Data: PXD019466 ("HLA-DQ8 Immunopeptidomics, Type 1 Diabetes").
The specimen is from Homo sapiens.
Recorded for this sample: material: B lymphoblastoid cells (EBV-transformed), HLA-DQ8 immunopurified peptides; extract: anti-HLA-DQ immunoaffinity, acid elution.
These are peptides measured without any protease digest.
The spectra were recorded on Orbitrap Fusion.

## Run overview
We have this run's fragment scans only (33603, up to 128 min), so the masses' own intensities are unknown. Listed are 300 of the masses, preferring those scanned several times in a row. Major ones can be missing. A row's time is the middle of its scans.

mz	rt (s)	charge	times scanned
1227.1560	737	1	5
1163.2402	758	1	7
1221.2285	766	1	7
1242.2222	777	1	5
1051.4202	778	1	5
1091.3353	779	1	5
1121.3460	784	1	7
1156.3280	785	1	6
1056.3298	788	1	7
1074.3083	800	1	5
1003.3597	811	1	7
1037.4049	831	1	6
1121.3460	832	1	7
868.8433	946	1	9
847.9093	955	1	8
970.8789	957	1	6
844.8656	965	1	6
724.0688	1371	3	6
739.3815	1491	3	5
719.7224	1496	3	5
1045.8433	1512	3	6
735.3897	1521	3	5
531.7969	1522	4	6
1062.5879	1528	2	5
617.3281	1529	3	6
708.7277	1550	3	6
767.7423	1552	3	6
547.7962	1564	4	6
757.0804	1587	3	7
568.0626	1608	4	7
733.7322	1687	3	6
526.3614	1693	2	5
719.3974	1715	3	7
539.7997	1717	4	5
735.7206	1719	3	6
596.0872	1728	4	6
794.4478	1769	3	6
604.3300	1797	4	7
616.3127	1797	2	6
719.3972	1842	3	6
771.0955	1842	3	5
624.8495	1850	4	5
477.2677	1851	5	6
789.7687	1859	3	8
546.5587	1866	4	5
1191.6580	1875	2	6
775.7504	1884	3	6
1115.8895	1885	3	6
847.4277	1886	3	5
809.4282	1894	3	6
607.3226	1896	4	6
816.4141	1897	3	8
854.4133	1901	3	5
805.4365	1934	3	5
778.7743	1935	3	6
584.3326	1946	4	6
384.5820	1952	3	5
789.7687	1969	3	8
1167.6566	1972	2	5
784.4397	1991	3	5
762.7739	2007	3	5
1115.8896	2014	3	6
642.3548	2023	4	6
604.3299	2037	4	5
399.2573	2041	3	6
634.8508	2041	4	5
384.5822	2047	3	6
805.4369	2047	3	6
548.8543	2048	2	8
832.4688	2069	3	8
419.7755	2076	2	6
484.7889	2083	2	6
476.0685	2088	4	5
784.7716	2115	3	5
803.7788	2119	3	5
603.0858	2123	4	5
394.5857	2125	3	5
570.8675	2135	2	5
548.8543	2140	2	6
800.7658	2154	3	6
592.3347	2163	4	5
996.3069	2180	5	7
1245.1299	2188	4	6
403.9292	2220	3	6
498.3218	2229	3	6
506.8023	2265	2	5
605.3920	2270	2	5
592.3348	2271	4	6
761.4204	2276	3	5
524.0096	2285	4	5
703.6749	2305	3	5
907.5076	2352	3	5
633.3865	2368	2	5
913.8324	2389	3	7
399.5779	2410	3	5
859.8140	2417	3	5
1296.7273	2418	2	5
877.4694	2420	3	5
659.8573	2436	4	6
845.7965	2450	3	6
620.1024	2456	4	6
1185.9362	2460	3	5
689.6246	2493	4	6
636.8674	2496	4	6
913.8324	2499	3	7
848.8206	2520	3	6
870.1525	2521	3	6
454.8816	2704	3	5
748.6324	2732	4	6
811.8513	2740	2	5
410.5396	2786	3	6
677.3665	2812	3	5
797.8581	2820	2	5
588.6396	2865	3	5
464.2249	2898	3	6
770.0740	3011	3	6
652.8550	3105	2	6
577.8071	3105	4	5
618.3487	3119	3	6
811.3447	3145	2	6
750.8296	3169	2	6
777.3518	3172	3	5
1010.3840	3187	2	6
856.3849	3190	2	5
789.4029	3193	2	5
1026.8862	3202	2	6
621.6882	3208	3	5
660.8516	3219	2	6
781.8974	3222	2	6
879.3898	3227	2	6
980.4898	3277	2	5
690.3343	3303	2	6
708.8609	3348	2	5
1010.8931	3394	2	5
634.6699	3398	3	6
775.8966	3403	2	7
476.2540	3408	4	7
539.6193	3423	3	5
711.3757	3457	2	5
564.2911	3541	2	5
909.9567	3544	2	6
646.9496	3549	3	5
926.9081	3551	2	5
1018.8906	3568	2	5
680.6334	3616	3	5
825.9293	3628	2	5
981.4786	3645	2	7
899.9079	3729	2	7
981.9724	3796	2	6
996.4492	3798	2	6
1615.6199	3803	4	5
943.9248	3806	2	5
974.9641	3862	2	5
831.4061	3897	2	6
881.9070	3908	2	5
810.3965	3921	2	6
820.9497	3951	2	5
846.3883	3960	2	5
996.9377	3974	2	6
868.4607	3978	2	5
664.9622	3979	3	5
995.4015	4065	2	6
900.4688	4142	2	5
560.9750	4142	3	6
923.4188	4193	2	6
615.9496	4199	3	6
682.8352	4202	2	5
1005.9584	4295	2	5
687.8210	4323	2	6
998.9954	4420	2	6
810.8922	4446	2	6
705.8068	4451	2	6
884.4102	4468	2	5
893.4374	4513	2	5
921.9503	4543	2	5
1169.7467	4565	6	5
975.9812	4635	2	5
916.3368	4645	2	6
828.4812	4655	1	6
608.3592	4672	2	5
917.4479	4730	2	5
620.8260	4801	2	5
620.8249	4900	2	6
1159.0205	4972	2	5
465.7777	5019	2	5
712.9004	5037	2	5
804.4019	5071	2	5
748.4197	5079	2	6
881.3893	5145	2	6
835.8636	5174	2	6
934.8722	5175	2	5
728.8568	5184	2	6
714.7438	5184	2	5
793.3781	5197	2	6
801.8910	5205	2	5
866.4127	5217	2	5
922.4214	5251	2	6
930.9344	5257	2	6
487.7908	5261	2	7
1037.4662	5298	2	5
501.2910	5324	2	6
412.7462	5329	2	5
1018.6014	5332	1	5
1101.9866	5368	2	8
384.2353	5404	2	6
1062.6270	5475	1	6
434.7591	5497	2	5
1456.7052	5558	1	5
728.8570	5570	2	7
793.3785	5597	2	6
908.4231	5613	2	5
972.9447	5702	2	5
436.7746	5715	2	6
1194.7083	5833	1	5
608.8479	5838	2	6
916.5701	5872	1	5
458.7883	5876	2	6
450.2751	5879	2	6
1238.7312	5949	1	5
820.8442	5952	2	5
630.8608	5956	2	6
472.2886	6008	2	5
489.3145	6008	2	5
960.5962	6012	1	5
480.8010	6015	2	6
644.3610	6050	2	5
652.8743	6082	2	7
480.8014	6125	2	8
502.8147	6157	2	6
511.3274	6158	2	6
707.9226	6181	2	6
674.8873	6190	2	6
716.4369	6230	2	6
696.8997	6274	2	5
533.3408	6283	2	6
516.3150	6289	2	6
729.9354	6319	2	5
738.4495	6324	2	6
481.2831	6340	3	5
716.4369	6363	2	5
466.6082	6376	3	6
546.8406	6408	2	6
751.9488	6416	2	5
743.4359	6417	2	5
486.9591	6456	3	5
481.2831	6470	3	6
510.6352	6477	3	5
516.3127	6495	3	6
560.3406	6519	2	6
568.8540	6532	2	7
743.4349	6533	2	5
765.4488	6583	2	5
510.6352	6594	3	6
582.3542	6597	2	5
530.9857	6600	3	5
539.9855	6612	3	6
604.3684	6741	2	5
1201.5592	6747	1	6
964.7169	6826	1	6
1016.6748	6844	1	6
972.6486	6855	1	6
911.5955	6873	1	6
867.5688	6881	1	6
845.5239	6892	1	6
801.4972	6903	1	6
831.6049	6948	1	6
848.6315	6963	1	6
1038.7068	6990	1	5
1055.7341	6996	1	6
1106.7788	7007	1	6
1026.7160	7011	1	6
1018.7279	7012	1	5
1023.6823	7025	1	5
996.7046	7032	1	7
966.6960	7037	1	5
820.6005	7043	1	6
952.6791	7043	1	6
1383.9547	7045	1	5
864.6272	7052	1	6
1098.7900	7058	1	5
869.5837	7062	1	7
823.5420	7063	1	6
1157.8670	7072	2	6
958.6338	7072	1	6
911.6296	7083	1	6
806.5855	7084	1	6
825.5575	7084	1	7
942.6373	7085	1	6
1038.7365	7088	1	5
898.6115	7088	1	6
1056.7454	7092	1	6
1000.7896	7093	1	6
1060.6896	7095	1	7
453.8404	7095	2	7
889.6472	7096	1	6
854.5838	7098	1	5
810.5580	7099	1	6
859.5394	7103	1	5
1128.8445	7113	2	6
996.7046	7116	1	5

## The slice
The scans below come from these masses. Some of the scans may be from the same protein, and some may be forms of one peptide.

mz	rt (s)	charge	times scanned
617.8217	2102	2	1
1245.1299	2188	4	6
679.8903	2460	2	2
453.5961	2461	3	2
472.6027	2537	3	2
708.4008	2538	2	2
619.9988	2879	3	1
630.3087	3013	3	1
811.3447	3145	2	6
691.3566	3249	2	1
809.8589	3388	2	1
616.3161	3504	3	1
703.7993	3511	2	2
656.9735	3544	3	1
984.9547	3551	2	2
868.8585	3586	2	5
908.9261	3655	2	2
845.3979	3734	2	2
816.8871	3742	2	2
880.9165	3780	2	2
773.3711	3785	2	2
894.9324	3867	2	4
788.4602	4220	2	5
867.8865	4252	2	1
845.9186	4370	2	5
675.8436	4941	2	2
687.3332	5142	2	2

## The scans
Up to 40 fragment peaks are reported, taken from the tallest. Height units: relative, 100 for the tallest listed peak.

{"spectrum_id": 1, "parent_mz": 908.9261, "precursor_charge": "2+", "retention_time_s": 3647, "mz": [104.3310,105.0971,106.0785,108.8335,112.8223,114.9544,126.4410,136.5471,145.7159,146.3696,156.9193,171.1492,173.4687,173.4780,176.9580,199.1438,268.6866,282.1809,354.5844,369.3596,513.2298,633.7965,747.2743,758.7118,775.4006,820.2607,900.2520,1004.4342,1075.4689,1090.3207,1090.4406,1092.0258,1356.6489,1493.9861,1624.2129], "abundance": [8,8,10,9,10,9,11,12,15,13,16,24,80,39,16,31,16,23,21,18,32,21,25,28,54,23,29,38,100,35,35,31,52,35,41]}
Proposed peptide: VVM(ox)DPALAAQYEHDLE - 0.90
Protein: GTP-binding nuclear protein Ran (RAN, P62826)
Ions assigned:
513.2298	y4
1004.4342	y8
1075.4689	y9 +A
1356.6489	y12 +PAL
199.1438	b2 +VV
282.1809	b3-64
171.1492	a2

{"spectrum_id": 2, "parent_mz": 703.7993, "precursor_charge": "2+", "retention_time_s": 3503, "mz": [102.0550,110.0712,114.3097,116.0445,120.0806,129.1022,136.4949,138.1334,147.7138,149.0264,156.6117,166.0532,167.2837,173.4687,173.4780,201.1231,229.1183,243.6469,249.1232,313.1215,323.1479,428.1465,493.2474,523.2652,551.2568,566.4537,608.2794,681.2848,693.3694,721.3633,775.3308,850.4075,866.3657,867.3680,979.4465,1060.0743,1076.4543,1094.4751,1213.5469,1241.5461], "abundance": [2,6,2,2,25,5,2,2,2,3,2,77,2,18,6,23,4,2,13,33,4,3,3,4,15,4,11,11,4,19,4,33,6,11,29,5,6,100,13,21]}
Proposed peptide: DLGQHGLEEDFM(ox) - 0.99
Protein: Serglycin (SRGN, P10124)
Ions assigned:
166.0532	y1 +M(ox)
313.1215	y2 +F
428.1465	y3 +D
229.1183	b2 +DL
551.2568	b5 +GQH
608.2794	b6 +G
721.3633	b7 +L
850.4075	b8 +E
979.4465	b9 +E
1094.4751	b10 +D
1241.5461	b11 +F
249.1232	y2-64
201.1231	a2
523.2652	a5
693.3694	a7
1213.5469	a11
323.1479	int(GQH)
102.0550	imm. E
110.0712	imm. H
120.0806	imm. F

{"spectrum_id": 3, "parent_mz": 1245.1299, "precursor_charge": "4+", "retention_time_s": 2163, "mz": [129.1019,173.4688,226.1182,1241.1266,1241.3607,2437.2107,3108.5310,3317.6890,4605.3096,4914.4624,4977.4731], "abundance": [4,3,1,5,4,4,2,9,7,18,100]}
Proposed peptide: unidentified

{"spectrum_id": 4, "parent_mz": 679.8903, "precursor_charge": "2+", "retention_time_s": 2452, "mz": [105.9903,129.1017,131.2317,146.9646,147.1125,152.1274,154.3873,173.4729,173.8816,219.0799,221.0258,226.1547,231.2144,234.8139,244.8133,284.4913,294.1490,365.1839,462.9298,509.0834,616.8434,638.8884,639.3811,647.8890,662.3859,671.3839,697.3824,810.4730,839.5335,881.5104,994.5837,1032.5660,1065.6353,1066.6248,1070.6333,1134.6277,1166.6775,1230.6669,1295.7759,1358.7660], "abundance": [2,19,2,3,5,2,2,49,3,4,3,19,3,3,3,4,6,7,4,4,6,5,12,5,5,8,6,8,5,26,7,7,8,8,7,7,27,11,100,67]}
Proposed peptide: KPTEGALIALAM(ox)K - 0.99
Protein: Calcium-transporting ATPase type 2C member 1 (ATP2C1, P98194)
Ions assigned:
147.1125	y1 +K
294.1490	y2 +M(ox)
365.1839	y3 +A
662.3859	y6 +IAL
1032.5660	y10
1230.6669	y12 +PT
226.1547	b2 +KP
697.3824	b7
810.4730	b8 +I
881.5104	b9 +A
994.5837	b10 +L
1065.6353	b11 +A
129.1017	y1-18
839.5335	y9-64
1166.6775	y12-64
647.8890	prec-64^2
671.3839	prec-17^2
1358.7660	prec

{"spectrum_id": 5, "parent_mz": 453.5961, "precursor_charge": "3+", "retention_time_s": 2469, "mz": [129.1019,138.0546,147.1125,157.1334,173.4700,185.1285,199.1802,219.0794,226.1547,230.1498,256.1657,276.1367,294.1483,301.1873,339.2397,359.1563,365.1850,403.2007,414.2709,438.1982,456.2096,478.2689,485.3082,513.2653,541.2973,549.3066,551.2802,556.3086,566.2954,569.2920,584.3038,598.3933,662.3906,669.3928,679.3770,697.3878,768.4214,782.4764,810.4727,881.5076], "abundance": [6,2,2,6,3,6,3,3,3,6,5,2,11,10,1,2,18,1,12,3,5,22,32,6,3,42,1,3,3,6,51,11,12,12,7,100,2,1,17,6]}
Same neutral mass as scan 4, at another charge and at about the same time. The peaks in common include that scan's b2, b7, b8, b9, y1, y2, y3 and y6.
Proposed peptide: KPTEGALIALAM(ox)K - 0.99
Protein: Calcium-transporting ATPase type 2C member 1 (ATP2C1, P98194)
Ions assigned:
147.1125	y1 +K
294.1483	y2 +M(ox)
365.1850	y3 +A
478.2689	y4 +L
549.3066	y5 +A
662.3906	y6 +I
226.1547	b2 +KP
513.2653	b5 +TEG
584.3038	b6 +A
697.3878	b7 +L
810.4727	b8 +I
881.5076	b9 +A
129.1019	y1-18
230.1498	y2-64
276.1367	y2-18
301.1873	y3-64
414.2709	y4-64
485.3082	y5-64
598.3933	y6-64
566.2954	b6-18
679.3770	b7-18
556.3086	a6
669.3928	a7
782.4764	a8
157.1334	int(AL-28)
185.1285	int(AL)
219.0794	int(AM(ox))
256.1657	int(ALA)
359.1563	int(TEGA)
403.2007	int(ALAM(ox))
456.2096	int(PTEGA)
569.2920	int(PTEGAL)

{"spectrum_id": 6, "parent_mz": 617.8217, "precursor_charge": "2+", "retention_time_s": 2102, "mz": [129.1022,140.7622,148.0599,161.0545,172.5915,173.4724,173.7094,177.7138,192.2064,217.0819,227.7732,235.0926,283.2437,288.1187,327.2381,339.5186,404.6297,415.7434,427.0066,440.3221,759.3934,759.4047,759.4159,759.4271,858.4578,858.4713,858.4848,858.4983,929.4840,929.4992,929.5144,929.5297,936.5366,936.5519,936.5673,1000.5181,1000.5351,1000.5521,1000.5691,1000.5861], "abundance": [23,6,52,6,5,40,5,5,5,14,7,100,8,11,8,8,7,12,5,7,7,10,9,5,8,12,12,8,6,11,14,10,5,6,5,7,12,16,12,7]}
Proposed peptide: KVVIGM(ox)DVAASE - 0.99
Protein: Alpha-enolase (ENO1, P06733) (or a close relative)
Ions assigned:
148.0599	y1 +E
235.0926	y2 +S
327.2381	b3 +KVV
440.3221	b4 +I
759.4047	b7 +GM(ox)D
858.4713	b8 +V
929.5144	b9 +A
1000.5521	b10 +A
217.0819	y2-18
288.1187	y3-18
936.5519	b10-64

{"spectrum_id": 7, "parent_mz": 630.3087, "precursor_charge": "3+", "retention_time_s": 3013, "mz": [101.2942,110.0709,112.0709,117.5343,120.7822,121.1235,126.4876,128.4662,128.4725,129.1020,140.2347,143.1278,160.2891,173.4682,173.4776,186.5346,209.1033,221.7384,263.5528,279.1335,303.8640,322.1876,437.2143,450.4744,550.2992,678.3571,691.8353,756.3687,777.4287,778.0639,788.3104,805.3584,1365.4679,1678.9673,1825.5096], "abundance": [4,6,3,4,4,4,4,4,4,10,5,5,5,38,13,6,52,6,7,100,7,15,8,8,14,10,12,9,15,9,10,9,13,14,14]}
Proposed peptide: AHLDIAGVM(ox)TNKDEVPY - 0.99
Protein: Cytosol aminopeptidase (LAP3, P28838)
Ions assigned:
279.1335	y2 +PY
209.1033	b2 +AH
322.1876	b3 +L
437.2143	b4 +D
550.2992	b5 +I
678.3571	b7 +AG
777.4287	b8 +V
691.8353	b13^2
756.3687	b14^2 +E
110.0709	imm. H

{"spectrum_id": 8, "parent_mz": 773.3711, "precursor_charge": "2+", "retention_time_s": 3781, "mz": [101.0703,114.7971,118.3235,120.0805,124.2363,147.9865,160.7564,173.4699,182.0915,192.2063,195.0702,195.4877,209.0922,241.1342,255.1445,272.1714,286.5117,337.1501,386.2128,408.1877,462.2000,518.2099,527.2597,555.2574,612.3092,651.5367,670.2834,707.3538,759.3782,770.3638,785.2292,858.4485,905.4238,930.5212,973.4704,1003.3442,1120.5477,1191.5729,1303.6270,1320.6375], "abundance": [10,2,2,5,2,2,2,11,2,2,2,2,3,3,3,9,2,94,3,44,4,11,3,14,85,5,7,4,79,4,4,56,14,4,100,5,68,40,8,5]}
Proposed peptide: EPQAFDVFPENPR - 0.99
Protein: Proline-rich transmembrane protein 3 (PRRT3, Q5FWE3)
Ions assigned:
272.1714	y2 +PR
386.2128	y3 +N
612.3092	y5 +PE
759.3782	y6 +F
858.4485	y7 +V
973.4704	y8 +D
1120.5477	y9 +F
1191.5729	y10 +A
255.1445	y2-17
209.0922	b2-18
337.1501	b3-18
408.1877	b4-18
555.2574	b5-18
670.2834	b6-18
462.2000	int(QAFD)
101.0703	imm. Q
120.0805	imm. F

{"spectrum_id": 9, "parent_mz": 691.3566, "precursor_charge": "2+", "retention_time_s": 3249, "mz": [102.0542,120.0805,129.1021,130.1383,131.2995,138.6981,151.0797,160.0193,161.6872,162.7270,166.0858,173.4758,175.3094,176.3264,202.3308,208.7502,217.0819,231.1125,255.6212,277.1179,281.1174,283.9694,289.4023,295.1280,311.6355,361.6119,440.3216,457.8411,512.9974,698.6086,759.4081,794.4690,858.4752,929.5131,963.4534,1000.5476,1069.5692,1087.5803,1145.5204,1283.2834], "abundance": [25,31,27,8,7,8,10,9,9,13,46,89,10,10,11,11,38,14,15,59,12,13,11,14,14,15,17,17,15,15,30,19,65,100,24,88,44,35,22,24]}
Against scan 6, this peptide measures about 147.07 Da heavier. Recurring here: scan 6's b4, b7, b8, b9 and b10. Moved by the same mass: scan 6's y1 to 295.1280 (y2 here).
Proposed peptide: KVVIGM(ox)DVAASEF - 0.99
Protein: Alpha-enolase (ENO1, P06733) (or a close relative)
Ions assigned:
166.0858	y1 +F
295.1280	y2 +E
440.3216	b4
759.4081	b7 +GM(ox)D
858.4752	b8 +V
929.5131	b9 +A
1000.5476	b10 +A
1087.5803	b11 +S
277.1179	y2-18
1069.5692	b11-18
217.0819	int(SE)
102.0542	imm. E
120.0805	imm. F

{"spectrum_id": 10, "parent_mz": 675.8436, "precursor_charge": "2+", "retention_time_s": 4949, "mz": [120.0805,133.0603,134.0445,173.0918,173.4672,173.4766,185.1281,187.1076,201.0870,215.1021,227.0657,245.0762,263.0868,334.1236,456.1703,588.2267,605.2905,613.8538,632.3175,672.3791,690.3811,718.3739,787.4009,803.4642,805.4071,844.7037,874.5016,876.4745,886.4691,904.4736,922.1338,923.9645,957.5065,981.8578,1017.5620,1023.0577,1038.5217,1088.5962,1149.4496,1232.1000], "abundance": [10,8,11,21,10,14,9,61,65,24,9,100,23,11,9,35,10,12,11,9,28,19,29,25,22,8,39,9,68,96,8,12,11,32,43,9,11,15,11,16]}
Proposed peptide: DVFDKLSVIAED - 0.99
Protein: Interleukin-10 receptor subunit beta (IL10RB, Q08334)
Ions assigned:
134.0445	y1 +D
263.0868	y2 +E
334.1236	y3 +A
215.1021	b2 +DV
605.2905	b5 +FDK
718.3739	b6 +L
805.4071	b7 +S
904.4736	b8 +V
1017.5620	b9 +I
1088.5962	b10 +A
245.0762	y2-18
787.4009	b7-18
886.4691	b8-18
187.1076	a2
690.3811	a6
876.4745	a8
173.0918	int(AE-28)
185.1281	int(IA)
201.0870	int(AE)
120.0805	imm. F

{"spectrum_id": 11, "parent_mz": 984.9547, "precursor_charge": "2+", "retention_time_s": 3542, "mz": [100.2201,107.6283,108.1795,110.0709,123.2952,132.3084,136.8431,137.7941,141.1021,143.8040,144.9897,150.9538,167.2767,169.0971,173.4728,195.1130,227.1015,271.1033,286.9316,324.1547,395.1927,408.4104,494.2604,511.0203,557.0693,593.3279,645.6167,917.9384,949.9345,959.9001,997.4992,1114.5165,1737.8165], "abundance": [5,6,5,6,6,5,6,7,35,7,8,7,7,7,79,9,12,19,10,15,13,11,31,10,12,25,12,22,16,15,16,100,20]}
Proposed peptide: APPEVVM(ox)DPALAAQYEHD - 0.90
Protein: GTP-binding nuclear protein Ran (RAN, P62826)
Ions assigned:
271.1033	y2 +HD
1114.5165	y10
169.0971	b2 +AP
395.1927	b4 +PE
494.2604	b5 +V
593.3279	b6 +V
141.1021	a2
195.1130	int(PP)
227.1015	int(PE)
324.1547	int(PPE)
110.0709	imm. H

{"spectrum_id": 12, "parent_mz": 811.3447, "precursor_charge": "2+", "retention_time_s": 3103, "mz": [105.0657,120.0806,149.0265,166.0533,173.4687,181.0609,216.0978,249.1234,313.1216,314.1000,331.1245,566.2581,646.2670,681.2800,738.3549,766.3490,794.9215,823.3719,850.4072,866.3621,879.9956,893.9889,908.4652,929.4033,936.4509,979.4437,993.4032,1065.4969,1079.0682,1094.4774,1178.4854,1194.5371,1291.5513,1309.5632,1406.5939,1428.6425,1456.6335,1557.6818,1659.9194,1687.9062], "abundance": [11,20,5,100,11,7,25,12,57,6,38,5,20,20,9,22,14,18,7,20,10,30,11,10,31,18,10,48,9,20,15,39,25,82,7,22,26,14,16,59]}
Relative to scan 2, this peptide measures about 215.09 Da heavier. Shared peaks include that scan's y1 and y2. Shifted by that mass: that scan's b5 to 766.3490 (b7 here), b6 to 823.3719 (b8 here), b7 to 936.4509 (b9 here), b8 to 1065.4969 (b10 here), b9 to 1194.5371 (b11 here).
Proposed peptide: SQDLGQHGLEEDFM(ox) - 0.99
Protein: Serglycin (SRGN, P10124)
Ions assigned:
166.0533	y1 +M(ox)
313.1216	y2 +F
993.4032	y8
1178.4854	y10 +GQ
1291.5513	y11 +L
1406.5939	y12 +D
216.0978	b2 +SQ
331.1245	b3 +D
766.3490	b7
823.3719	b8 +G
936.4509	b9 +L
1065.4969	b10 +E
1194.5371	b11 +E
1309.5632	b12 +D
1456.6335	b13 +F
249.1234	y2-64
929.4033	y8-64
314.1000	b3-17
738.3549	a7
1428.6425	a13
120.0806	imm. F

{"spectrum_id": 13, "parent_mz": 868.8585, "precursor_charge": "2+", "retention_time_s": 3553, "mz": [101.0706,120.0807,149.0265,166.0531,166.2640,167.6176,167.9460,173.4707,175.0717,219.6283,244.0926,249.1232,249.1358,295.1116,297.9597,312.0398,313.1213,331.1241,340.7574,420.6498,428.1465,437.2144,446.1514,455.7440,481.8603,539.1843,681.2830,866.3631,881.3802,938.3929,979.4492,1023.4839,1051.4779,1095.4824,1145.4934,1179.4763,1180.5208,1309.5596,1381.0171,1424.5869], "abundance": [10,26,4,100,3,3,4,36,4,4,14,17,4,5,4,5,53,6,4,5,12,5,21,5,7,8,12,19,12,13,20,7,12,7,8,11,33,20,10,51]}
Compared with scan 12, the neutral mass is about 115.03 Da heavier. The peaks in common include that scan's y1 and y2. Moved by the same mass: that scan's b2 to 331.1241 (b3 here), b3 to 446.1514 (b4 here), b7 to 881.3802 (b8 here), b8 to 938.3929 (b9 here), b9 to 1051.4779 (b10 here).
Proposed peptide: DSQDLGQHGLEEDFM(ox) - 0.98
Protein: Serglycin (SRGN, P10124)
Ions assigned:
166.0531	y1 +M(ox)
313.1213	y2 +F
428.1465	y3 +D
331.1241	b3 +DSQ
446.1514	b4 +D
881.3802	b8
938.3929	b9 +G
1051.4779	b10 +L
1180.5208	b11 +E
1309.5596	b12 +E
1424.5869	b13 +D
249.1232	y2-64
295.1116	y2-18
539.1843	y4-18
175.0717	a2
1023.4839	a10
244.0926	int(QD)
437.2144	int(HGLE)
101.0706	imm. Q
120.0807	imm. F

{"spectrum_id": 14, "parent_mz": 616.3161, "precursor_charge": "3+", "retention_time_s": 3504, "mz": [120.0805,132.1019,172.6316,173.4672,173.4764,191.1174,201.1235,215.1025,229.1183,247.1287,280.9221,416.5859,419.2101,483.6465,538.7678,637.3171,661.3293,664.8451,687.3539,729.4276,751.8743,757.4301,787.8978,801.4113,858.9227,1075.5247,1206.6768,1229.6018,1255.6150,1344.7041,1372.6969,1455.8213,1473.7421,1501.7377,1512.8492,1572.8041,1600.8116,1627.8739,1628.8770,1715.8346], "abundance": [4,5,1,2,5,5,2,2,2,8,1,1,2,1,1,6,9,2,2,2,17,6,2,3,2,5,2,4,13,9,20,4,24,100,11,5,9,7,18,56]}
Proposed peptide: REIFDSRGNPTVEVDL - 0.90
Protein: Alpha-enolase (ENO1, P06733)
Ions assigned:
132.1019	y1 +L
247.1287	y2 +D
661.3293	b5
1075.5247	b9
637.3171	b11^2 +PT
1372.6969	b12 +V
1501.7377	b13 +E
1600.8116	b14 +V
1715.8346	b15 +D
229.1183	y2-18
191.1174	b3-18^2
1255.6150	b11-18
1344.7041	a12
1473.7421	a13
1572.8041	a14
201.1235	int(TV)
215.1025	int(VD)
120.0805	imm. F

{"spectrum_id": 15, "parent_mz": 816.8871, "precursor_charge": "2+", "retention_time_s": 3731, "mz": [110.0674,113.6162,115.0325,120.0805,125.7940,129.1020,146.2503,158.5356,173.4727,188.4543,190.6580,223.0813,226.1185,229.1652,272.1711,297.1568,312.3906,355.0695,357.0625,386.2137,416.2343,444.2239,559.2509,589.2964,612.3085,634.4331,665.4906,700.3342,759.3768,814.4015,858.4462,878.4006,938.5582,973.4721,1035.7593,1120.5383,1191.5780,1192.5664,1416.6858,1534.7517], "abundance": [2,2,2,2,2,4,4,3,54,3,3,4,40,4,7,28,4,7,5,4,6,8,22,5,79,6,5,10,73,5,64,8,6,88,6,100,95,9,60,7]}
Against scan 8, the neutral mass is about 87.03 Da heavier. Recurring here: that scan's y2, y3, y5, y6, y7, y8, y9 and y10.
Proposed peptide: SEPQAFDVFPENPR - 0.99
Protein: Proline-rich transmembrane protein 3 (PRRT3, Q5FWE3)
Ions assigned:
272.1711	y2 +PR
386.2137	y3 +N
612.3085	y5 +PE
759.3768	y6 +F
858.4462	y7 +V
973.4721	y8 +D
1120.5383	y9 +F
1191.5780	y10 +A
1416.6858	y12 +PQ
700.3342	y12-17^2
226.1185	int(PQ)
297.1568	int(PQA)
444.2239	int(PQAF)
559.2509	int(PQAFD)
120.0805	imm. F

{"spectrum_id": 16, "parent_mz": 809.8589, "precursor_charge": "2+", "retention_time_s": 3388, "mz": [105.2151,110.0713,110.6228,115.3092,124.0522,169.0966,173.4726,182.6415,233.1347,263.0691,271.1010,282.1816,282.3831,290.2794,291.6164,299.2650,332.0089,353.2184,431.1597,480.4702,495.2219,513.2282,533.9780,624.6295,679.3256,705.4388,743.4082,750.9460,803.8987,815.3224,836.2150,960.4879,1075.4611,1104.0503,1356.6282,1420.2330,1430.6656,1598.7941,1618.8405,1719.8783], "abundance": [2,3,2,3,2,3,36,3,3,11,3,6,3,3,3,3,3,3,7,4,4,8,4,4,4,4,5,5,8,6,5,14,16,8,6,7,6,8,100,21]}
Against scan 1, the neutral mass is about 198.13 Da lighter. Recurring here: scan 1's y4, y9 and y12.
Proposed peptide: M(ox)DPALAAQYEHDLE - 0.90
Protein: GTP-binding nuclear protein Ran (RAN, P62826)
Ions assigned:
513.2282	y4
1075.4611	y9
1356.6282	y12 +PAL
263.0691	b2 +M(ox)D
431.1597	b4 +PA
495.2219	y4-18
110.0713	imm. H

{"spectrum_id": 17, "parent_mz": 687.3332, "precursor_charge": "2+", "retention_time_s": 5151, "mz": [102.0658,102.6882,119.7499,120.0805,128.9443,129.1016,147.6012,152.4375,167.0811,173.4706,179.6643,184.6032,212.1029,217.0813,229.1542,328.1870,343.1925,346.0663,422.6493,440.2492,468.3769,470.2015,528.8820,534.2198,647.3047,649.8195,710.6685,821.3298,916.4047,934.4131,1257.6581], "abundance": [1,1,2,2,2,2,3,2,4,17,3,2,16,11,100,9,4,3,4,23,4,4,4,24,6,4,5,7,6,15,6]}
Proposed peptide: TDAPSFSDIPNPI - 0.90
Protein: Alpha-S1-casein (CSN1S1, P02662, Bos taurus), a common contaminant
Ions assigned:
229.1542	y2 +PI
440.2492	y4 +PN
217.0813	b2 +TD
821.3298	b8
934.4131	b9 +I
916.4047	b9-18
212.1029	int(PN)
534.2198	int(PSFSD)
647.3047	int(PSFSDI)
120.0805	imm. F

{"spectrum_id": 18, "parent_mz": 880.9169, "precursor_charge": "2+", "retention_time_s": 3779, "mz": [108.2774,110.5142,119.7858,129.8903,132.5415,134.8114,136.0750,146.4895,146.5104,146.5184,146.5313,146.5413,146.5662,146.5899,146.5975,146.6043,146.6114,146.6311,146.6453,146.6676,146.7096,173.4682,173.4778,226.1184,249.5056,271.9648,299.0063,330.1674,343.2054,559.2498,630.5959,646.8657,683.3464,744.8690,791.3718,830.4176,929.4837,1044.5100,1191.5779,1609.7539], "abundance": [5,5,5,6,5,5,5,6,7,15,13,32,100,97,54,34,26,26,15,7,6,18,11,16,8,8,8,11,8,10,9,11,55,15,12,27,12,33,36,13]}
Proposed peptide: GSEPQAFDVFPENPRA - 0.90
Protein: Proline-rich transmembrane protein 3 (PRRT3, Q5FWE3)
Ions assigned:
343.2054	y3 +PRA
683.3464	y6 +PEN
830.4176	y7 +F
929.4837	y8 +V
1044.5100	y9 +D
1191.5779	y10 +F
559.2498	int(PQAFD)

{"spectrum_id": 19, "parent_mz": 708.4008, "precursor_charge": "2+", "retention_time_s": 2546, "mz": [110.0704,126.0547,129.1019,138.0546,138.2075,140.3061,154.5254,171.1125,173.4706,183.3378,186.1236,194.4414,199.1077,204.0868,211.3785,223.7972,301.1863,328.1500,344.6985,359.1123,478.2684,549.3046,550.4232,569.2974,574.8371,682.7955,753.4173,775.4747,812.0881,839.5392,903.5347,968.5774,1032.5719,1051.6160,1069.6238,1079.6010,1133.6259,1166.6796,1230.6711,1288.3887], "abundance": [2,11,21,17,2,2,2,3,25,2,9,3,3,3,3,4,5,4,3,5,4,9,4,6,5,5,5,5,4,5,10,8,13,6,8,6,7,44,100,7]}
Against scan 4, this peptide measures about 57.02 Da heavier. Recurring here: that scan's y10 and y12. Moved by the same mass: scan 4's b10 to 1051.6160 (b11 here).
Proposed peptide: GKPTEGALIALAM(ox)K - 0.99
Protein: Calcium-transporting ATPase type 2C member 1 (ATP2C1, P98194)
Ions assigned:
478.2684	y4
549.3046	y5 +A
775.4747	y7 +LI
903.5347	y9 +GA
1032.5719	y10 +E
1133.6259	y11 +T
1230.6711	y12 +P
186.1236	b2 +GK
1051.6160	b11
129.1019	y1-18
301.1863	y3-64
839.5392	y9-64
968.5774	y10-64
1069.6238	y11-64
1166.6796	y12-64
171.1125	int(PT-28)
199.1077	int(PT)
328.1500	int(PTE)

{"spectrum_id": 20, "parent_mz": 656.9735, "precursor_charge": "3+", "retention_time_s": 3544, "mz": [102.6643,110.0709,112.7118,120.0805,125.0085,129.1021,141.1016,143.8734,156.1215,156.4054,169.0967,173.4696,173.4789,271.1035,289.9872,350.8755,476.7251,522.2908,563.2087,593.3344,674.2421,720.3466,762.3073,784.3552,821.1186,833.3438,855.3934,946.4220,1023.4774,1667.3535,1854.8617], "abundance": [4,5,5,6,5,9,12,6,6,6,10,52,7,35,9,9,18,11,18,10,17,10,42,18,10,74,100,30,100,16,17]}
The same neutral mass as scan 11, at another charge and at about the same time. Shared peaks include scan 11's b2, b6 and y2.
Proposed peptide: APPEVVM(ox)DPALAAQYEHD - 0.90
Protein: GTP-binding nuclear protein Ran (RAN, P62826)
Ions assigned:
271.1035	y2 +HD
563.2087	y4 +YE
762.3073	y6 +AQ
833.3438	y7 +A
946.4220	y8 +L
169.0967	b2 +AP
593.3344	b6
855.3934	b8 +M(ox)D
1023.4774	b10 +PA
674.2421	y5-17
141.1016	a2
522.2908	int(PPEVV)
110.0709	imm. H

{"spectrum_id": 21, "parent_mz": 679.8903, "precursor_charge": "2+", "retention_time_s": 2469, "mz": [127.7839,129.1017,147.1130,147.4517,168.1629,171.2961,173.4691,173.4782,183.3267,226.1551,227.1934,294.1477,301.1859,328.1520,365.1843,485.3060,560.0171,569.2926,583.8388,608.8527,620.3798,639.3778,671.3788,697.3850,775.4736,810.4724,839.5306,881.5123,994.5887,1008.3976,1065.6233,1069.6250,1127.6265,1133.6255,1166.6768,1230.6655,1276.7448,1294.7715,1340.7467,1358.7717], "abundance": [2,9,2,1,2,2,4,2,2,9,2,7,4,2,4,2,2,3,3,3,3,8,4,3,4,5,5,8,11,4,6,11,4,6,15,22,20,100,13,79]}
Same precursor as scan 4 and at about the same time. Shared peaks include that scan's b8, b9, b10, b11, y1, y2, y3 and y12.
Proposed peptide: KPTEGALIALAM(ox)K - 0.99
Protein: Calcium-transporting ATPase type 2C member 1 (ATP2C1, P98194)
Ions assigned:
147.1130	y1 +K
294.1477	y2 +M(ox)
365.1843	y3 +A
775.4736	y7
1133.6255	y11
1230.6655	y12 +P
226.1551	b2 +KP
697.3850	b7
810.4724	b8 +I
881.5123	b9 +A
994.5887	b10 +L
1065.6233	b11 +A
129.1017	y1-18
301.1859	y3-64
485.3060	y5-64
839.5306	y9-64
1069.6250	y11-64
1166.6768	y12-64
671.3788	prec-17^2
1358.7717	prec
328.1520	int(PTE)
569.2926	int(PTEGAL)

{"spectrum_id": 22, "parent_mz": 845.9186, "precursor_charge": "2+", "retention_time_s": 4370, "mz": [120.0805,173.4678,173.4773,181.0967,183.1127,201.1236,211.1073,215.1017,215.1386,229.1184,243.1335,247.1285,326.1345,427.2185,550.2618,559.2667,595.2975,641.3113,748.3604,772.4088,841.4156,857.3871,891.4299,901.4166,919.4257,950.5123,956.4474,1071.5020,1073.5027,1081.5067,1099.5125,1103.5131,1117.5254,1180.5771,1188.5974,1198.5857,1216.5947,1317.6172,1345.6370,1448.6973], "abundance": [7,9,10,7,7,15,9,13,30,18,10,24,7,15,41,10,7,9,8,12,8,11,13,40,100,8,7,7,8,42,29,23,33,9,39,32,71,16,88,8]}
Compared with scan 14, the neutral mass is about 156.10 Da lighter. Shared peaks include scan 14's y2. Moved by the same mass, divided by the ion's charge: scan 14's b9 to 919.4257 (b8 here), b11^2 to 559.2667 (b10^2 here), b12 to 1216.5947 (b11 here), b13 to 1345.6370 (b12 here).
Proposed peptide: EIFDSRGNPTVEVDL - 0.99
Protein: Alpha-enolase (ENO1, P06733)
Ions assigned:
247.1285	y2 +DL
772.4088	y7
1448.6973	y13
243.1335	b2 +EI
748.3604	b6
919.4257	b8 +GN
1117.5254	b10 +PT
559.2667	b10^2
1216.5947	b11 +V
1345.6370	b12 +E
229.1184	y2-18
901.4166	b8-18
1099.5125	b10-18
550.2618	b10-18^2
1198.5857	b11-18
215.1386	a2
891.4299	a8
1188.5974	a11
183.1127	int(TV-18)
201.1236	int(TV)
215.1017	int(VD)
427.2185	int(PTVE)
641.3113	int(PTVEVD)
120.0805	imm. F

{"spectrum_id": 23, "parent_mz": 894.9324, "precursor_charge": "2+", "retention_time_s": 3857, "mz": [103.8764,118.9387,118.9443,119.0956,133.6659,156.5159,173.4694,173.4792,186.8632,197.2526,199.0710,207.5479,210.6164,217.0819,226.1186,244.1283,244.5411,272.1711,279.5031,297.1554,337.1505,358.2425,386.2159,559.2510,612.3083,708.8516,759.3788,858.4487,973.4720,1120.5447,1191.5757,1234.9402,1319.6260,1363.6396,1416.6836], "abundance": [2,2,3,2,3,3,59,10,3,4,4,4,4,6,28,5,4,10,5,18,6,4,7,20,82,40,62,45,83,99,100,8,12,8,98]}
Relative to scan 15, this peptide measures about 156.09 Da heavier. Recurring here: scan 15's y3, y5, y6, y7, y8, y9, y10 and y12.
Proposed peptide: VGSEPQAFDVFPENPR - 0.99
Protein: Proline-rich transmembrane protein 3 (PRRT3, Q5FWE3)
Ions assigned:
272.1711	y2 +PR
386.2159	y3 +N
612.3083	y5 +PE
759.3788	y6 +F
858.4487	y7 +V
973.4720	y8 +D
1120.5447	y9 +F
1191.5757	y10 +A
1319.6260	y11 +Q
1416.6836	y12 +P
708.8516	y12^2
244.1283	b3 +VGS
226.1186	b3-18
199.0710	int(SE-18)
217.0819	int(SE)
297.1554	int(PQA)
559.2510	int(PQAFD)

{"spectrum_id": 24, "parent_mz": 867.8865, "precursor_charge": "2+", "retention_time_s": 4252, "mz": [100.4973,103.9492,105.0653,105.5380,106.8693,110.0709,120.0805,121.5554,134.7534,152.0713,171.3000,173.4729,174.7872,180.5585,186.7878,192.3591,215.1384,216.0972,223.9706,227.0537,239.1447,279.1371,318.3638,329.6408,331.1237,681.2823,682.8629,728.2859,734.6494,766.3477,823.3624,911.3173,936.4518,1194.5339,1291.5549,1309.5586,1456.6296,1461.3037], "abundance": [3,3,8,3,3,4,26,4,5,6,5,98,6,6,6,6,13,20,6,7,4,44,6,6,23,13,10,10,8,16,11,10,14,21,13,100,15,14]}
Relative to scan 12, the neutral mass is about 113.08 Da heavier. Recurring here: that scan's b2, b3, b7, b8, b9, b11, b12 and b13. Shifted by that mass: scan 12's y1 to 279.1371 (y2 here), y10 to 1291.5549 (y11 here).
Proposed peptide: SQDLGQHGLEEDFM(ox)L - 0.99
Protein: Serglycin (SRGN, P10124)
Ions assigned:
279.1371	y2 +M(ox)L
1291.5549	y11
216.0972	b2 +SQ
331.1237	b3 +D
766.3477	b7
823.3624	b8 +G
936.4518	b9 +L
1194.5339	b11 +EE
1309.5586	b12 +D
1456.6296	b13 +F
215.1384	y2-64
110.0709	imm. H
120.0805	imm. F

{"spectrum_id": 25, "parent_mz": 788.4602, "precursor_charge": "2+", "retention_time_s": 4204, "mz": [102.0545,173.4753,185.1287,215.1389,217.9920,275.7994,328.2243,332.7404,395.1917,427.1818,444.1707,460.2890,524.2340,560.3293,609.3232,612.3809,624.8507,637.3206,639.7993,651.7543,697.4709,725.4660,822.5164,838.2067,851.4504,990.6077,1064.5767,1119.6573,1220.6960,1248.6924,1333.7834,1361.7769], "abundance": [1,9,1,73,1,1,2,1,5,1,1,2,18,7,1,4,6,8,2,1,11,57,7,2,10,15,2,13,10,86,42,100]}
Proposed peptide: LALARSLPPAEELPV - 0.99
Protein: Proline-rich transmembrane protein 3 (PRRT3, Q5FWE3)
Ions assigned:
215.1389	y2 +PV
328.2243	y3 +L
851.4504	y8
185.1287	b2 +LA
612.3809	b6
725.4660	b7 +L
822.5164	b8 +P
460.2890	b9^2 +P
990.6077	b10 +A
1119.6573	b11 +E
560.3293	b11^2
1248.6924	b12 +E
624.8507	b12^2
1361.7769	b13 +L
697.4709	a7
1220.6960	a12
1333.7834	a13
395.1917	int(PPAE)
427.1818	int(PAEE)
524.2340	int(PPAEE)
637.3206	int(PPAEEL)
102.0545	imm. E

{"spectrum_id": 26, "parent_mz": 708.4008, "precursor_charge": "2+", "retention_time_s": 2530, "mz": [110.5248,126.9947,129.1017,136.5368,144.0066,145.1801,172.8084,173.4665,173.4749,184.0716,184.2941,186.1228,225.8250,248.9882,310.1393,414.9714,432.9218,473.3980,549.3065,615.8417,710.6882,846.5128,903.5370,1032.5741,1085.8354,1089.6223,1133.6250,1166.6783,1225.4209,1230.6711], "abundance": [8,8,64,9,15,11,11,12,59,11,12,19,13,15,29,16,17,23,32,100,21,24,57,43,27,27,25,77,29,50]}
Same precursor as scan 19 and at about the same time. Shared peaks include that scan's b2, y5, y9, y10, y11 and y12.
Proposed peptide: GKPTEGALIALAM(ox)K - 0.90
Protein: Calcium-transporting ATPase type 2C member 1 (ATP2C1, P98194)
Ions assigned:
549.3065	y5
846.5128	y8 +ALI
903.5370	y9 +G
1032.5741	y10 +E
1133.6250	y11 +T
1230.6711	y12 +P
615.8417	y12^2
186.1228	b2 +GK
129.1017	y1-18
1166.6783	y12-64

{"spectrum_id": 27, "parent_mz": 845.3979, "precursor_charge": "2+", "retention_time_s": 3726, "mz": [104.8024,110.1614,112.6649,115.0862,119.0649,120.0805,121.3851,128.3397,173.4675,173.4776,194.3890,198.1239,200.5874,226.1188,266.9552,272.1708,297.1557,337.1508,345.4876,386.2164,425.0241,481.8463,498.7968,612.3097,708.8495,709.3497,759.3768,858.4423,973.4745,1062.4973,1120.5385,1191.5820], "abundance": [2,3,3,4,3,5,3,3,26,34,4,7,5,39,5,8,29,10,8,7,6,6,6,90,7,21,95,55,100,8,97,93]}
Compared with scan 15, this peptide measures about 57.02 Da heavier. Shared peaks include scan 15's y2, y3, y5, y6, y7, y8, y9 and y10.
Proposed peptide: GSEPQAFDVFPENPR - 0.99
Protein: Proline-rich transmembrane protein 3 (PRRT3, Q5FWE3)
Ions assigned:
272.1708	y2 +PR
386.2164	y3 +N
612.3097	y5 +PE
759.3768	y6 +F
858.4423	y7 +V
973.4745	y8 +D
1120.5385	y9 +F
1191.5820	y10 +A
708.8495	y12^2 +PQ
198.1239	int(PQ-28)
226.1188	int(PQ)
297.1557	int(PQA)
120.0805	imm. F

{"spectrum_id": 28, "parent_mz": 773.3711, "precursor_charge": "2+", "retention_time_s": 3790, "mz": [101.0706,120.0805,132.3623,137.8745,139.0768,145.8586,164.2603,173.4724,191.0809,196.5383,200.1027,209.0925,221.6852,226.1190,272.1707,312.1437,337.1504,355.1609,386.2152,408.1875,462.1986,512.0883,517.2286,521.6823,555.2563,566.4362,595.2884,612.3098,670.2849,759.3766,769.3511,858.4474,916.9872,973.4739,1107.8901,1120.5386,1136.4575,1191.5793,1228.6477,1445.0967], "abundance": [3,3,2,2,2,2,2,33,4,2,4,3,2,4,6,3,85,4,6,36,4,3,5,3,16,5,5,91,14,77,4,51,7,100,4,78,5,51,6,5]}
Same precursor as scan 8 and at about the same time. Recurring here: that scan's y2, y3, y5, y6, y7, y8, y9 and y10.
Proposed peptide: EPQAFDVFPENPR - 0.99
Protein: Proline-rich transmembrane protein 3 (PRRT3, Q5FWE3)
Ions assigned:
272.1707	y2 +PR
386.2152	y3 +N
612.3098	y5 +PE
759.3766	y6 +F
858.4474	y7 +V
973.4739	y8 +D
1120.5386	y9 +F
1191.5793	y10 +A
355.1609	b3 +EPQ
595.2884	y5-17
209.0925	b2-18
337.1504	b3-18
408.1875	b4-18
555.2563	b5-18
670.2849	b6-18
769.3511	b7-18
200.1027	int(QA)
226.1190	int(PQ)
462.1986	int(QAFD)
101.0706	imm. Q
120.0805	imm. F

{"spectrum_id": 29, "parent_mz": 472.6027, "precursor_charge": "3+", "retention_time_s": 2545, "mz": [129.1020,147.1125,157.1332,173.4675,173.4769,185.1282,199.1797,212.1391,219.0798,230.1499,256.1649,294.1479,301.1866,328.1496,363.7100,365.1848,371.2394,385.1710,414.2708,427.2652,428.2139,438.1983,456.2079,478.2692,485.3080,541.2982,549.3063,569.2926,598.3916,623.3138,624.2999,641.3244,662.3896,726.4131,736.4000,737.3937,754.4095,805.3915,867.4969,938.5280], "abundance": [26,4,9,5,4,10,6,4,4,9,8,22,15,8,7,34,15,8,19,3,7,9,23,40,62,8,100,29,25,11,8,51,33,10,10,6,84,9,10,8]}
Relative to scan 5, this peptide measures about 57.02 Da heavier. The peaks in common include scan 5's y1, y2, y3, y4, y5 and y6. Shifted by that mass: that scan's b6 to 641.3244 (b7 here), b7 to 754.4095 (b8 here), b8 to 867.4969 (b9 here), b9 to 938.5280 (b10 here).
Proposed peptide: GKPTEGALIALAM(ox)K - 0.99
Protein: Calcium-transporting ATPase type 2C member 1 (ATP2C1, P98194)
Ions assigned:
147.1125	y1 +K
294.1479	y2 +M(ox)
365.1848	y3 +A
478.2692	y4 +L
549.3063	y5 +A
662.3896	y6 +I
641.3244	b7
754.4095	b8 +L
867.4969	b9 +I
938.5280	b10 +A
129.1020	y1-18
230.1499	y2-64
301.1866	y3-64
414.2708	y4-64
485.3080	y5-64
598.3916	y6-64
623.3138	b7-18
624.2999	b7-17
736.4000	b8-18
726.4131	a8
157.1332	int(AL-28)
185.1282	int(AL)
219.0798	int(AM(ox))
256.1649	int(ALA)
328.1496	int(PTE)
385.1710	int(PTEG)
456.2079	int(PTEGA)
569.2926	int(PTEGAL)

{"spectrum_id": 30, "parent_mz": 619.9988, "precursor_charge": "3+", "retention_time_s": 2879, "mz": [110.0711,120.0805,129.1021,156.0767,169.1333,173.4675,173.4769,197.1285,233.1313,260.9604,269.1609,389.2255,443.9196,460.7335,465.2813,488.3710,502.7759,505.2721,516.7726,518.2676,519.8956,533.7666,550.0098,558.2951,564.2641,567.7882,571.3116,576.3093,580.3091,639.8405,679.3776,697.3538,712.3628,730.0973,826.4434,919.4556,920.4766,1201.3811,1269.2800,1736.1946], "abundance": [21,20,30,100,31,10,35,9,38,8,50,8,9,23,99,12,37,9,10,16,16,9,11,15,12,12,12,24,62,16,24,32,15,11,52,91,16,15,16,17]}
Proposed peptide: M(ox)LKESKADIFVDPVLH - 0.99
Protein: Golgi apparatus protein 1 (GLG1, Q92896)
Ions assigned:
156.0767	y1 +H
269.1609	y2 +L
465.2813	y4 +PV
580.3091	y5 +D
679.3776	y6 +V
826.4434	y7 +F
389.2255	b3 +M(ox)LK
518.2676	b4 +E
919.4556	b8
516.7726	b9^2 +I
639.8405	b11^2 +FV
697.3538	b12^2 +D
197.1285	b2-64
233.1313	a2
110.0711	imm. H
120.0805	imm. F

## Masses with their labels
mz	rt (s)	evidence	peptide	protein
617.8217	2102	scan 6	KVVIGM(ox)DVAASE	ENO1 (or a close relative)
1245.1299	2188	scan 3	no label	-
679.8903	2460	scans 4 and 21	KPTEGALIALAM(ox)K	ATP2C1
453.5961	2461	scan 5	KPTEGALIALAM(ox)K	ATP2C1
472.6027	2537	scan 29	GKPTEGALIALAM(ox)K	ATP2C1
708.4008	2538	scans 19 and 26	GKPTEGALIALAM(ox)K	ATP2C1
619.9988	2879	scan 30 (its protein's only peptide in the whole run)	M(ox)LKESKADIFVDPVLH	GLG1 (rests on one peptide)
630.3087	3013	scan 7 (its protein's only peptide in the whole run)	AHLDIAGVM(ox)TNKDEVPY	LAP3 (rests on one peptide)
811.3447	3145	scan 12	SQDLGQHGLEEDFM(ox)	SRGN
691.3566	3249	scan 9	KVVIGM(ox)DVAASEF	ENO1 (or a close relative)
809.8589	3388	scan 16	M(ox)DPALAAQYEHDLE	RAN
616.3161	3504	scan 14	REIFDSRGNPTVEVDL	ENO1
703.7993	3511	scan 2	DLGQHGLEEDFM(ox)	SRGN
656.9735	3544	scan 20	APPEVVM(ox)DPALAAQYEHD	RAN
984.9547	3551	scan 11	APPEVVM(ox)DPALAAQYEHD	RAN
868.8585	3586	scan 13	DSQDLGQHGLEEDFM(ox)	SRGN
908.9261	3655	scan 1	VVM(ox)DPALAAQYEHDLE	RAN
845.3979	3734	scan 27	GSEPQAFDVFPENPR	PRRT3
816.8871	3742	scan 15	SEPQAFDVFPENPR	PRRT3
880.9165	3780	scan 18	GSEPQAFDVFPENPRA	PRRT3
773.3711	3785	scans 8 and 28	EPQAFDVFPENPR	PRRT3
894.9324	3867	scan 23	VGSEPQAFDVFPENPR	PRRT3
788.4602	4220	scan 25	LALARSLPPAEELPV	PRRT3
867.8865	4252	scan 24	SQDLGQHGLEEDFM(ox)L	SRGN
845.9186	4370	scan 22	EIFDSRGNPTVEVDL	ENO1
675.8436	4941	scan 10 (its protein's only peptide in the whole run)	DVFDKLSVIAED	IL10RB (rests on one peptide)
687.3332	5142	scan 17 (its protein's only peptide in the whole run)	TDAPSFSDIPNPI	CSN1S1 of Bos taurus, a contaminant (rests on one peptide)

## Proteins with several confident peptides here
- Scans 1, 11, 16 and 20: 3 peptides of GTP-binding nuclear protein Ran (RAN, P62826). These scans cover residues 183-202 of its 216 residues.
- Scans 2, 12, 13 and 24: 4 peptides of Serglycin (SRGN, P10124). These scans cover residues 143-158 of its 158 residues.
- Scans 4, 5, 19, 21, 26 and 29: 2 peptides of Calcium-transporting ATPase type 2C member 1 (ATP2C1, P98194). These scans cover residues 423-436 of its 919 residues.
- Scans 6, 9, 14 and 22: 4 peptides of Alpha-enolase (ENO1, P06733). These scans cover residues 9-24 and 239-251 of its 434 residues. 2 of the peptides could also come from a close relative.
- Scans 8, 15, 18, 23, 25, 27 and 28: 6 peptides of Proline-rich transmembrane protein 3 (PRRT3, Q5FWE3). These scans cover residues 51-67 and 272-286 of its 981 residues.